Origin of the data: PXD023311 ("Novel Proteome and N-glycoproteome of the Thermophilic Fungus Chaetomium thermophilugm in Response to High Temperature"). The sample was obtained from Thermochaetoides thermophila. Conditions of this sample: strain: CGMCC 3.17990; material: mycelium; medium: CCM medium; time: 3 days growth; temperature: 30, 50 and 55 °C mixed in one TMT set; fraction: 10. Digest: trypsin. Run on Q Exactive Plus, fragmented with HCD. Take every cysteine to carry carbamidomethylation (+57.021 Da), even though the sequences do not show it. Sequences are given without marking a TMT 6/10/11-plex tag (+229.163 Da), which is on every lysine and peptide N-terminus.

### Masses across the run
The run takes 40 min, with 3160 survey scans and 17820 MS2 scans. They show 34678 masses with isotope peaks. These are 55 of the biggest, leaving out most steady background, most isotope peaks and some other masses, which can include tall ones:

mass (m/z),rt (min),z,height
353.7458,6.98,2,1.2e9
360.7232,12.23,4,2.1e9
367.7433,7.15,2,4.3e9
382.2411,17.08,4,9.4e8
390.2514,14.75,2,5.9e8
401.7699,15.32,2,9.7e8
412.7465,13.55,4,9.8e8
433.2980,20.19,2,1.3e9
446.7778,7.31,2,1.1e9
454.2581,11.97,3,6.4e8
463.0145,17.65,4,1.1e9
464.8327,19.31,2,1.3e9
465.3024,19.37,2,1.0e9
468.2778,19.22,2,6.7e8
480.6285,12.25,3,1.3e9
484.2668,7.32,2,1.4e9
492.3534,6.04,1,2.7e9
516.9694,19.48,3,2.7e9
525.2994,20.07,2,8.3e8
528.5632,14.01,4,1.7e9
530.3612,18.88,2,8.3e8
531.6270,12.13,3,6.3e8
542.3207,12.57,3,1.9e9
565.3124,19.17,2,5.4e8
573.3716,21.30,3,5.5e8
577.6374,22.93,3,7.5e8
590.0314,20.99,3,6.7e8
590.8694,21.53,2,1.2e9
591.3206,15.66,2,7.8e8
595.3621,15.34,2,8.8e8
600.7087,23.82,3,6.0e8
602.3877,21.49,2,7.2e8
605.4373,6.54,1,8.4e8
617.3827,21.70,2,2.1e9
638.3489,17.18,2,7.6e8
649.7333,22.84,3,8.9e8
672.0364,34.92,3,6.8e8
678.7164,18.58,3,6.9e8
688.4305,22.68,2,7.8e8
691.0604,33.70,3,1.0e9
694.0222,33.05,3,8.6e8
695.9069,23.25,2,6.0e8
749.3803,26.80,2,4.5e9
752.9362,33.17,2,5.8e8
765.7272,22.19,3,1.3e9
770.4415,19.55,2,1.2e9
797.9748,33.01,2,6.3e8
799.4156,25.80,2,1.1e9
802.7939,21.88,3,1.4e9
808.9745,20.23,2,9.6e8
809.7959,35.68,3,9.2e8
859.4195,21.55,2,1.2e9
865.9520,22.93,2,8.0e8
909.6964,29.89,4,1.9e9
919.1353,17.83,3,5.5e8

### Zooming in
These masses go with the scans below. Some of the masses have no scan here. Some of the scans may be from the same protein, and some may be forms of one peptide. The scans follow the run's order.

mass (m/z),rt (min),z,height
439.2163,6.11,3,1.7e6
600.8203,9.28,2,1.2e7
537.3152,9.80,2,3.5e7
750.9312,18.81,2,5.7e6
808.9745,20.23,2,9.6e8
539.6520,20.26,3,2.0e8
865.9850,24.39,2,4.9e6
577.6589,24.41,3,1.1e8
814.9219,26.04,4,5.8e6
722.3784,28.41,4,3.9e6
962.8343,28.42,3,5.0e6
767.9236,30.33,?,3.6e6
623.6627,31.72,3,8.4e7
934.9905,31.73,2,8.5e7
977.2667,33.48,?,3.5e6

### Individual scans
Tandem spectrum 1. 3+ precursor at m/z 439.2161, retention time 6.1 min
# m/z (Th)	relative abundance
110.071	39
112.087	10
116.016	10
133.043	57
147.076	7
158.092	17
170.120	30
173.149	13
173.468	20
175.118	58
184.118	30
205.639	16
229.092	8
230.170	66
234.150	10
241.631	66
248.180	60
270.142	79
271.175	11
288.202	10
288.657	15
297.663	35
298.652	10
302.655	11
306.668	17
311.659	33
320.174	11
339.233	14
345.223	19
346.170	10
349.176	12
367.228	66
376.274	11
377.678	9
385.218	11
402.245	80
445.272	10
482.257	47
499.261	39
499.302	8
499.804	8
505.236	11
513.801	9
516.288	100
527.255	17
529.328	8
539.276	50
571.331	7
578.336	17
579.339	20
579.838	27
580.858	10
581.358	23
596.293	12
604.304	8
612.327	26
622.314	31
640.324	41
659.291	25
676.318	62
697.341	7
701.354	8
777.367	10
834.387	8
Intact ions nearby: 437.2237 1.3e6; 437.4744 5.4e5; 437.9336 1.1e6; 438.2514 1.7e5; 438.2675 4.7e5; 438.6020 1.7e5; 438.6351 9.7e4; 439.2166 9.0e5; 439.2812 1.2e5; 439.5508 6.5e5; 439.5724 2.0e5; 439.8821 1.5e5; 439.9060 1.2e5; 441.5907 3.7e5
Best hit: HDGTCNGGLR, 0.99
Peak labels: 110.071 -> immonium H, 112.087 -> immonium R-NH3, 133.043 -> immonium C(cam), 158.092 -> y1-NH3, 175.118 -> y1, 184.118 -> b1(2+), 229.092 -> int. NGG, 230.170 -> tag ion, 241.631 -> b2(2+), 270.142 -> b3(2+), 271.175 -> y2-NH3, 288.202 -> y2, 311.659 -> b4-H2O(2+), 339.233 -> a1, 345.223 -> y3, 367.228 -> b1, 385.218 -> y4-NH3, 402.245 -> y4, 482.257 -> b2, 499.261 -> y5-NH3, 516.288 -> y5, 539.276 -> b3, 612.327 -> a4, 622.314 -> b4-H2O, 640.324 -> b4, 659.291 -> y6-NH3, 676.318 -> y6, 777.367 -> y7, 834.387 -> y8

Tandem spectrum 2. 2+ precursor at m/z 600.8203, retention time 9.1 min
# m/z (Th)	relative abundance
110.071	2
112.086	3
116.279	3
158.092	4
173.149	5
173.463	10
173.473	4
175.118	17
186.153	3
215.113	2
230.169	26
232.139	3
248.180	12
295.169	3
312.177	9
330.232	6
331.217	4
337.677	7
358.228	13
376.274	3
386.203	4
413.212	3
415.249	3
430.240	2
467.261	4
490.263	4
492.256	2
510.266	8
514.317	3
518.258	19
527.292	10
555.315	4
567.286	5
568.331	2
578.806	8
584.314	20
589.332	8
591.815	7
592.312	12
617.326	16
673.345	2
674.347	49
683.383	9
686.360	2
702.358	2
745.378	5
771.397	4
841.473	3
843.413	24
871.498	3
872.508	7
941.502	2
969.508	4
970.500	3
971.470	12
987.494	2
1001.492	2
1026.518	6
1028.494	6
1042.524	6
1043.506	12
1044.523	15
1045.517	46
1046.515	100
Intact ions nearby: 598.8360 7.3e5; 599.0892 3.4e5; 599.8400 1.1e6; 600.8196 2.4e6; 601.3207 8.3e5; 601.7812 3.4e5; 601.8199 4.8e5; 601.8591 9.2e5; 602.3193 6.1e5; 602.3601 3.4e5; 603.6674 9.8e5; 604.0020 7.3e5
Best hit: QCVGPPTGR, 0.99
Peak labels: 112.086 -> immonium R-NH3, 158.092 -> y1-NH3, 175.118 -> y1, 215.113 -> y2-NH3, 230.169 -> tag ion, 232.139 -> y2, 330.232 -> a1, 358.228 -> b1, 413.212 -> y4-NH3, 430.240 -> y4, 490.263 -> a2, 510.266 -> y5-NH3, 518.258 -> b2, 527.292 -> y5, 567.286 -> y6-NH3, 584.314 -> y6, 589.332 -> a3, 591.815 -> prec-H2O(2+), 592.312 -> prec-NH3(2+), 617.326 -> b3, 674.347 -> b4, 683.383 -> y7, 771.397 -> b5, 843.413 -> y8, 941.502 -> a7, 969.508 -> b7, 1026.518 -> b8

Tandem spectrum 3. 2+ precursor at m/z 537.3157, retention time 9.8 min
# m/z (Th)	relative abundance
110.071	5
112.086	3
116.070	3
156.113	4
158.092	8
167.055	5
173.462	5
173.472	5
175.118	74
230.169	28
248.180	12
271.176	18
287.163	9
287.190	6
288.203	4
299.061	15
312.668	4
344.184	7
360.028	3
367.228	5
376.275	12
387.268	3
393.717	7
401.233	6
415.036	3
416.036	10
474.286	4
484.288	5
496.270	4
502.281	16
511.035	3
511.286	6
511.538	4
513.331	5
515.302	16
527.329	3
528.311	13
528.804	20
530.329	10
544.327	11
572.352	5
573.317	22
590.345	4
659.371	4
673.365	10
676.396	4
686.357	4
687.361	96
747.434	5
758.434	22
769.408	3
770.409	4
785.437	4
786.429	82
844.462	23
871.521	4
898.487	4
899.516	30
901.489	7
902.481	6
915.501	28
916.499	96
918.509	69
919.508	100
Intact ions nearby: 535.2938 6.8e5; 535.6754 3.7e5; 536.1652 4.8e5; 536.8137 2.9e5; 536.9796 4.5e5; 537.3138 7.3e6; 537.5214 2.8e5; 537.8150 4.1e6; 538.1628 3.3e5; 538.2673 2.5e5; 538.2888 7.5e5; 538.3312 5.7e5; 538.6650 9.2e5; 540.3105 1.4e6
Best hit: GNTANVIR, 0.99
Peak labels: 112.086 -> immonium R-NH3, 158.092 -> y1-NH3, 175.118 -> y1, 230.169 -> tag ion, 271.176 -> y2-NH3, 287.190 -> b1, 288.203 -> y2, 387.268 -> y3, 401.233 -> b2, 474.286 -> a3, 484.288 -> y4-NH3, 502.281 -> b3, 528.311 -> prec-H2O(2+), 528.804 -> prec-NH3(2+), 572.352 -> y5, 573.317 -> b4, 687.361 -> b5, 758.434 -> a6, 769.408 -> b6-NH3, 770.409 -> y7-NH3, 786.429 -> b6, 871.521 -> a7, 899.516 -> b7

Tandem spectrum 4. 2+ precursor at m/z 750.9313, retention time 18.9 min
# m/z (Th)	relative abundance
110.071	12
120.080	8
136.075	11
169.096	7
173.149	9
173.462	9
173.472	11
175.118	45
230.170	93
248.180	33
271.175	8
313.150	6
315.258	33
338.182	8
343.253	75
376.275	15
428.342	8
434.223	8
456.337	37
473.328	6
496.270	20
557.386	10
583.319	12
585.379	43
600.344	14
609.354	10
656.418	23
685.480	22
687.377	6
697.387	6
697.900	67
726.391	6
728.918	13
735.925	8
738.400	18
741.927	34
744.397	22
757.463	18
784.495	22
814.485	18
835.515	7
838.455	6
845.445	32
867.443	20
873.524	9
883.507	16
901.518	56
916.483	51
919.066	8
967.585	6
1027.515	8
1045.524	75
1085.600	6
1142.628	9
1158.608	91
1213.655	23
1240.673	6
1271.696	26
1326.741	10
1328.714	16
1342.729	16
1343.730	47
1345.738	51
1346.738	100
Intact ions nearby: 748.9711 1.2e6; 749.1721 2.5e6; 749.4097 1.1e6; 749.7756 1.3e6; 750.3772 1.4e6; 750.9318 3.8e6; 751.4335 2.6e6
Best hit: LIEATGSPSGAIR, 0.99
Peak labels: 175.118 -> y1, 230.170 -> tag ion, 271.175 -> y2-NH3, 313.150 -> int. PSGA, 315.258 -> a1, 343.253 -> b1, 428.342 -> a2, 456.337 -> b2, 557.386 -> a3, 583.319 -> y6-NH3, 585.379 -> b3, 600.344 -> y6, 656.418 -> b4, 687.377 -> y7, 726.391 -> y8-H2O, 741.927 -> prec-H2O(2+), 744.397 -> y8, 757.463 -> b5, 814.485 -> b6, 845.445 -> y9, 873.524 -> a7, 883.507 -> b7-H2O, 901.518 -> b7, 916.483 -> y10, 1027.515 -> y11-H2O, 1045.524 -> y11, 1085.600 -> b9, 1142.628 -> b10, 1158.608 -> y12, 1213.655 -> b11, 1326.741 -> b12

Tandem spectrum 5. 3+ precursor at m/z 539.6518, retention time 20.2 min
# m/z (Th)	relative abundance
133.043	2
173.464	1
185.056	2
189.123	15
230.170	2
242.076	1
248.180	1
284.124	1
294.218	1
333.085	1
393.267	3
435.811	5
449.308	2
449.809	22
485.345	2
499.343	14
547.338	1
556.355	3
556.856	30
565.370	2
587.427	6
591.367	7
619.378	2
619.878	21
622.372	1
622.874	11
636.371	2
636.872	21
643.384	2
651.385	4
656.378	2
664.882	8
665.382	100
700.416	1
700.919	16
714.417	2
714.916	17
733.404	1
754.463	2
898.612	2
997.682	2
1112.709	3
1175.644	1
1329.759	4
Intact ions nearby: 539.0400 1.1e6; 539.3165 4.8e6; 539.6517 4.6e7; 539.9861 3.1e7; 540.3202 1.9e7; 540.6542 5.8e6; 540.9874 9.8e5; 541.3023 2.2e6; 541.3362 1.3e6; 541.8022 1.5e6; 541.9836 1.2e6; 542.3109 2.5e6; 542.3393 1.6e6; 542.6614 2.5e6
Best hit: KPTIVDCGVVA, 0.99
Peak labels: 133.043 -> immonium C(cam), 189.123 -> y2, 230.170 -> tag ion, 294.218 -> b1(2+), 333.085 -> int. DCG, 393.267 -> b3(2+), 449.809 -> b4(2+), 499.343 -> b5(2+), 556.856 -> b6(2+), 587.427 -> b1, 636.872 -> b7(2+), 656.378 -> b8-H2O(2+), 665.382 -> b8(2+), 714.916 -> b9(2+), 898.612 -> b4, 997.682 -> b5, 1112.709 -> b6, 1329.759 -> b8

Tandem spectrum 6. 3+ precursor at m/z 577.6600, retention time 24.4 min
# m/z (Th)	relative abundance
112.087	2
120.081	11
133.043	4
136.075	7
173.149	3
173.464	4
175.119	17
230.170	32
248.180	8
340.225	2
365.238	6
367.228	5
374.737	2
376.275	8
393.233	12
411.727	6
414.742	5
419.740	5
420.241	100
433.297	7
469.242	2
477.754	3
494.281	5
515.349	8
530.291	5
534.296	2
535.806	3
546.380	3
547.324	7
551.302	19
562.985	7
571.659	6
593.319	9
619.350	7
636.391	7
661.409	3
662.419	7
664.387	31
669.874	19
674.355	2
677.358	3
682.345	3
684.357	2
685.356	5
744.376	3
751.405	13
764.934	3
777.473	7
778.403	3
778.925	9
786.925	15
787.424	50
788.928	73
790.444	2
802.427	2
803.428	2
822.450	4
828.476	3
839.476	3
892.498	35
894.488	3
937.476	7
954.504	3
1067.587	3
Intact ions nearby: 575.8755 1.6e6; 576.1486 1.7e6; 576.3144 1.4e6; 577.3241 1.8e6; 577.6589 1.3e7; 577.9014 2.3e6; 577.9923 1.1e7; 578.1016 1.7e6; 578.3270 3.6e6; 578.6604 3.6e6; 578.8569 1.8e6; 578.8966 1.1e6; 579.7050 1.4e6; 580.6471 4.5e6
Best hit: YTGIIDCFKR, 0.99
Peak labels: 112.087 -> immonium R-NH3, 120.081 -> immonium F, 133.043 -> immonium C(cam), 136.075 -> immonium Y, 175.119 -> y1, 230.170 -> tag ion, 340.225 -> y3(2+), 365.238 -> a1, 393.233 -> b1, 411.727 -> y4-NH3(2+), 420.241 -> y4(2+), 469.242 -> y5-NH3(2+), 477.754 -> y5(2+), 494.281 -> b2, 515.349 -> y2-NH3, 534.296 -> y6(2+), 551.302 -> b3, 571.659 -> prec-H2O(3+), 619.350 -> y8(2+), 636.391 -> a4, 662.419 -> y3-NH3, 664.387 -> b4, 669.874 -> y9(2+), 777.473 -> b5, 778.925 -> b9(2+), 822.450 -> y4-NH3, 839.476 -> y4, 892.498 -> b6, 937.476 -> y5-NH3, 954.504 -> y5, 1067.587 -> y6

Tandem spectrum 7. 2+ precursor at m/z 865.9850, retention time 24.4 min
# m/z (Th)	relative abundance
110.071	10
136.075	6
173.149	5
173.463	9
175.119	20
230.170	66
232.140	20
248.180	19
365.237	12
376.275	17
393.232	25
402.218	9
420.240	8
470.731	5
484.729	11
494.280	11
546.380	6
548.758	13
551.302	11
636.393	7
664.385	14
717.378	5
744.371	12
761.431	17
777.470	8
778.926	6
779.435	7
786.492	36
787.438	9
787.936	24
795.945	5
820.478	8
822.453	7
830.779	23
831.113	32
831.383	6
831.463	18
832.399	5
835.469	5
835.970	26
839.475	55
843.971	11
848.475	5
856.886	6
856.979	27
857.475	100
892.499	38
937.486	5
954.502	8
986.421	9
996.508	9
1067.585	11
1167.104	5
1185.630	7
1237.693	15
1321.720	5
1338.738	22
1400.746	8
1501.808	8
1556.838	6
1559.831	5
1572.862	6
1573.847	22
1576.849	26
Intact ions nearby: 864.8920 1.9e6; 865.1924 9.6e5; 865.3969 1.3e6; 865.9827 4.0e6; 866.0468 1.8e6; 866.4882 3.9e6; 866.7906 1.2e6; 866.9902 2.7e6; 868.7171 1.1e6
Same neutral mass as scan 6, in a different charge state and at about the same time. The peaks in common include that scan's b4, b5, b6, b9(2+), y1, y4, y5 and y6.
Best hit: YTGIIDCFKR, 0.99
Peak labels: 136.075 -> immonium Y, 175.119 -> y1, 230.170 -> tag ion, 365.237 -> a1, 393.232 -> b1, 494.280 -> b2, 551.302 -> b3, 636.393 -> a4, 664.385 -> b4, 777.470 -> b5, 778.926 -> b9(2+), 779.435 -> b9(2+)+i, 822.453 -> y4-NH3, 839.475 -> y4, 856.979 -> prec-H2O(2+), 857.475 -> prec-NH3(2+), 892.499 -> b6, 954.502 -> y5, 1067.585 -> y6, 1237.693 -> y8, 1321.720 -> y9-NH3, 1338.738 -> y9

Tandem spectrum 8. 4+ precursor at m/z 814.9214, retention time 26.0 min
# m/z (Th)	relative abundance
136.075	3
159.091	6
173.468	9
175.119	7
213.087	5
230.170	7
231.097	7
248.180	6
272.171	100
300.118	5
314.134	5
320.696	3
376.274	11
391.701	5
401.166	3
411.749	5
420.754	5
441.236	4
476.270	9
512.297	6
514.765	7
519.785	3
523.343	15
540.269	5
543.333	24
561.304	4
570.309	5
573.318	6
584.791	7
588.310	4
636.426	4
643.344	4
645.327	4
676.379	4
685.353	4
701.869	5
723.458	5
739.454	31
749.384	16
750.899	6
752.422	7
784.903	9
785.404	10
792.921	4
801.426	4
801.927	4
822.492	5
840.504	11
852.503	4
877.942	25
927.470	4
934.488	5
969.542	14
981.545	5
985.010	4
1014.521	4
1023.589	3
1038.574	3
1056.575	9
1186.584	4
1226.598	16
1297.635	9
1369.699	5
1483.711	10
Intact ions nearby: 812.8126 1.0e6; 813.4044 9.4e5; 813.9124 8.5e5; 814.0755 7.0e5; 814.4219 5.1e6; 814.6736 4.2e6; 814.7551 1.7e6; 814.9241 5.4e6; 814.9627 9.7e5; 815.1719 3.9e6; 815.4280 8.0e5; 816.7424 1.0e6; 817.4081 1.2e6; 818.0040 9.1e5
Best hit: LAEPVTESTETIWAPDFDHAAKDPR selected as M+2, 0.99
Peak labels: 159.091 -> immonium W, 175.119 -> y1, 213.087 -> int. PD, 230.170 -> tag ion, 231.097 -> int. TE, 272.171 -> y2, 512.297 -> y7(2+), 543.333 -> b3, 643.344 -> y9(2+), 739.454 -> b5, 749.384 -> y11(2+), 784.903 -> y12(2+), 785.404 -> y12(2+)+i, 822.492 -> b6-H2O, 840.504 -> b6, 877.942 -> y13(2+), 934.488 -> y14(2+), 969.542 -> b7, 985.010 -> y15(2+), 1023.589 -> y7, 1038.574 -> b8-H2O, 1056.575 -> b8, 1369.699 -> b11-H2O

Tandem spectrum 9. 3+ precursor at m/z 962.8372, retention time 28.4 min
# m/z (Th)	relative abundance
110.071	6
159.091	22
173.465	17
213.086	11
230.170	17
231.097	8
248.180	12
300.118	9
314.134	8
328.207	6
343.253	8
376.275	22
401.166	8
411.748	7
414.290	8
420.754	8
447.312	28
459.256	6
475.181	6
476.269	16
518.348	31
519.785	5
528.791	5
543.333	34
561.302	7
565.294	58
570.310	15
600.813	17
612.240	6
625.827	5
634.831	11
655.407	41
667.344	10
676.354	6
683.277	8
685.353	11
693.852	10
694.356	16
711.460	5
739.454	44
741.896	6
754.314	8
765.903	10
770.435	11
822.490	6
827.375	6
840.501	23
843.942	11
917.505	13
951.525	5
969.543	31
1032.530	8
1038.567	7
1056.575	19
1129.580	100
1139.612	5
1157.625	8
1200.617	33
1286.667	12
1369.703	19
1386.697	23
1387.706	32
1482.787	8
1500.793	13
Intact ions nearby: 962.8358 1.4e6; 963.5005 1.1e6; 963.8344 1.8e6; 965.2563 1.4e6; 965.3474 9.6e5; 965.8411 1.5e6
Best hit: LAEPVTESTETIWAPDFDHAAK, 0.99
Peak labels: 110.071 -> immonium H, 159.091 -> immonium W, 213.086 -> int. PD, 230.170 -> tag ion, 231.097 -> int. TE, 328.207 -> y4(2+), 343.253 -> b1, 376.275 -> y1, 414.290 -> b2, 447.312 -> y2, 459.256 -> y6(2+), 475.181 -> int. PDFD, 518.348 -> y3, 543.333 -> b3, 565.294 -> y8(2+), 600.813 -> y9(2+), 612.240 -> int. PDFDH, 655.407 -> y4, 683.277 -> int. PDFDHA, 693.852 -> y10(2+), 694.356 -> y10(2+)+i, 711.460 -> a5, 739.454 -> b5, 770.435 -> y5, 822.490 -> b6-H2O, 840.501 -> b6, 917.505 -> y6, 951.525 -> b7-H2O, 969.543 -> b7, 1032.530 -> y7, 1038.567 -> b8-H2O, 1056.575 -> b8, 1129.580 -> y8, 1139.612 -> b9-H2O, 1157.625 -> b9, 1200.617 -> y9, 1286.667 -> b10, 1369.703 -> b11-H2O, 1386.697 -> y10, 1387.706 -> b11, 1482.787 -> b12-H2O, 1500.793 -> b12

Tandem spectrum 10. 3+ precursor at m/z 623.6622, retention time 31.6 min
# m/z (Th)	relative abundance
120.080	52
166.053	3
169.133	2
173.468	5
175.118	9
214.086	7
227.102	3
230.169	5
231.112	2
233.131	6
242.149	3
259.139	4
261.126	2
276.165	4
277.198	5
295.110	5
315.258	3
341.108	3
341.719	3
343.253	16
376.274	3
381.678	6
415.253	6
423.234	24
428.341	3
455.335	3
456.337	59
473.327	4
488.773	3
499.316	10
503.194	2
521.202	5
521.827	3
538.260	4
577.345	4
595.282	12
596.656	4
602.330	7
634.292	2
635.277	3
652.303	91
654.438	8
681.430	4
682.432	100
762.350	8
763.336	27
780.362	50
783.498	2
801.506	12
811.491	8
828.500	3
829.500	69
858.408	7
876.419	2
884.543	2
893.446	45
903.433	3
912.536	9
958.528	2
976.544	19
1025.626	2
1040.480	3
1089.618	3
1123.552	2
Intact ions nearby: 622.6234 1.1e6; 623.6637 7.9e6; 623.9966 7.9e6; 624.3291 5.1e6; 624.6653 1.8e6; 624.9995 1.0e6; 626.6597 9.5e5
Best hit: IIPEFM(+15.99)LQGGDFTR, 0.99
Peak labels: 120.080 -> immonium F, 175.118 -> y1, 227.102 -> int. PE, 230.169 -> tag ion, 233.131 -> int. M(+15.99)L-CO, 242.149 -> int. LQ, 259.139 -> y2-NH3, 261.126 -> int. M(+15.99)L, 276.165 -> y2, 295.110 -> int. FM(+15.99), 315.258 -> a1, 343.253 -> b1, 381.678 -> y7-H2O(2+), 423.234 -> y3, 428.341 -> a2, 456.337 -> b2, 521.202 -> int. PEFM(+15.99), 538.260 -> y4, 595.282 -> y5, 602.330 -> prec-CH4SO(3+), 634.292 -> y6-H2O, 635.277 -> y6-NH3, 652.303 -> y6, 654.438 -> a4, 682.432 -> b4, 762.350 -> y7-H2O, 763.336 -> y7-NH3, 780.362 -> y7, 801.506 -> a5, 811.491 -> b5-H2O, 829.500 -> b5, 876.419 -> y8-NH3, 893.446 -> y8, 912.536 -> b6-CH4SO, 958.528 -> b6-H2O, 976.544 -> b6, 1025.626 -> b7-CH4SO, 1040.480 -> y9, 1089.618 -> b7, 1123.552 -> y10-CH4SO

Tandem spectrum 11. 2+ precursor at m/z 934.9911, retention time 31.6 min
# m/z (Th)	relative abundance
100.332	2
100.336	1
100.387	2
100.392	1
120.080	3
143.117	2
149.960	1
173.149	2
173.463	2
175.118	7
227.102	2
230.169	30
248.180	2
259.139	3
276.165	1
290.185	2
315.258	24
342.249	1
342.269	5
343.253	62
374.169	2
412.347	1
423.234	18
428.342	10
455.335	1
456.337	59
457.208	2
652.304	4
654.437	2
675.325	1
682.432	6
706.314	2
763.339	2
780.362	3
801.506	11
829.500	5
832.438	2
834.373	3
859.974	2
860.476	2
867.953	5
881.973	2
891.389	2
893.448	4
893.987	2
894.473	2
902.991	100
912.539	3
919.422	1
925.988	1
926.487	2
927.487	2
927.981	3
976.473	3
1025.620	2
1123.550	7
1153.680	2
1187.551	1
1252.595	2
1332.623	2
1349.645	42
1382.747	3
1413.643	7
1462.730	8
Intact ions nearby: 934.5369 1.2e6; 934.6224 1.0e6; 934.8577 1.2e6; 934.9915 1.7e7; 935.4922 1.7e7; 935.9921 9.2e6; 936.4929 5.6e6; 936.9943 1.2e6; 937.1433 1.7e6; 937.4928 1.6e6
The same neutral mass as scan 10, at another charge and at about the same time. Shared peaks include that scan's b4, b5, y1, y2, y3, y6, y7 and y8.
Best hit: IIPEFM(+15.99)LQGGDFTR, 0.99
Peak labels: 120.080 -> immonium F, 175.118 -> y1, 227.102 -> int. PE, 230.169 -> tag ion, 259.139 -> y2-NH3, 276.165 -> y2, 315.258 -> a1, 343.253 -> b1, 374.169 -> int. PEF, 423.234 -> y3, 428.342 -> a2, 456.337 -> b2, 652.304 -> y6, 654.437 -> a4, 682.432 -> b4, 763.339 -> y7-NH3, 780.362 -> y7, 801.506 -> a5, 829.500 -> b5, 893.448 -> y8, 902.991 -> prec-CH4SO(2+), 912.539 -> b6-CH4SO, 925.988 -> prec-H2O(2+), 926.487 -> prec-H2O(2+)+i, 1025.620 -> b7-CH4SO, 1123.550 -> y10-CH4SO, 1153.680 -> b8-CH4SO, 1187.551 -> y10, 1252.595 -> y11-CH4SO, 1349.645 -> y12-CH4SO, 1382.747 -> b11-CH4SO, 1413.643 -> y12, 1462.730 -> y13-CH4SO

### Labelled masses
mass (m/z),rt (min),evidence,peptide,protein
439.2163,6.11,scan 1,HDGTCNGGLR,"Mannan endo-1,6-alpha-mannosidase (G0S3F2)"
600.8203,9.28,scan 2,QCVGPPTGR,"Mannan endo-1,6-alpha-mannosidase (G0S3F2)"
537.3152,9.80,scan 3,GNTANVIR,ADP/ATP translocase (G0S1Y8)
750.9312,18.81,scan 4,LIEATGSPSGAIR,Peptidyl-prolyl cis-trans isomerase (G0SBZ8)
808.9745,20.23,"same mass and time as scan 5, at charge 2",KPTIVDCGVVA,Peptidyl-prolyl cis-trans isomerase (G0SBZ8)
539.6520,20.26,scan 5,KPTIVDCGVVA,Peptidyl-prolyl cis-trans isomerase (G0SBZ8)
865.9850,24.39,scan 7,YTGIIDCFKR,ADP/ATP translocase (G0S1Y8)
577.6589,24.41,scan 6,YTGIIDCFKR,ADP/ATP translocase (G0S1Y8)
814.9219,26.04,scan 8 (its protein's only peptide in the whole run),LAEPVTESTETIWAPDFDHAAKDPR selected as M+2,"Nucleobase, nucleoside, nucleotide kinase-like protein (G0SEA6) (rests on one peptide)"
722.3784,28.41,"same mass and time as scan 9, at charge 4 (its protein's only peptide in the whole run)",LAEPVTESTETIWAPDFDHAAK,"Nucleobase, nucleoside, nucleotide kinase-like protein (G0SEA6) (rests on one peptide)"
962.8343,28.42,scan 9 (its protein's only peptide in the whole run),LAEPVTESTETIWAPDFDHAAK,"Nucleobase, nucleoside, nucleotide kinase-like protein (G0SEA6) (rests on one peptide)"
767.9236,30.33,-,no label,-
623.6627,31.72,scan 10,IIPEFM(+15.99)LQGGDFTR,Peptidyl-prolyl cis-trans isomerase (G0SBZ8)
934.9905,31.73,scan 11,IIPEFM(+15.99)LQGGDFTR,Peptidyl-prolyl cis-trans isomerase (G0SBZ8)
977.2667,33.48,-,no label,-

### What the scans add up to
- Scans 1 and 2: 2 peptides of Mannan endo-1,6-alpha-mannosidase (CTHT_0020800, G0S3F2, Chaetomium thermophilum). These scans cover residues 178-187 and 365-373 of its 474 residues.
- Scans 3, 6 and 7: 2 peptides of ADP/ATP translocase (CTHT_0015330, G0S1Y8, Chaetomium thermophilum). These scans cover residues 59-68 and 81-88 of its 315 residues.
- Scans 4, 5, 10 and 11: 3 peptides of Peptidyl-prolyl cis-trans isomerase (CTHT_0055370, G0SBZ8, Chaetomium thermophilum). These scans cover residues 117-130, 204-216 and 220-230 of its 230 residues.
- Scans 8 and 9: 2 peptides of Nucleobase, nucleoside, nucleotide kinase-like protein (CTHT_0063070, G0SEA6, Chaetomium thermophilum). These scans cover residues 112-136 of its 240 residues.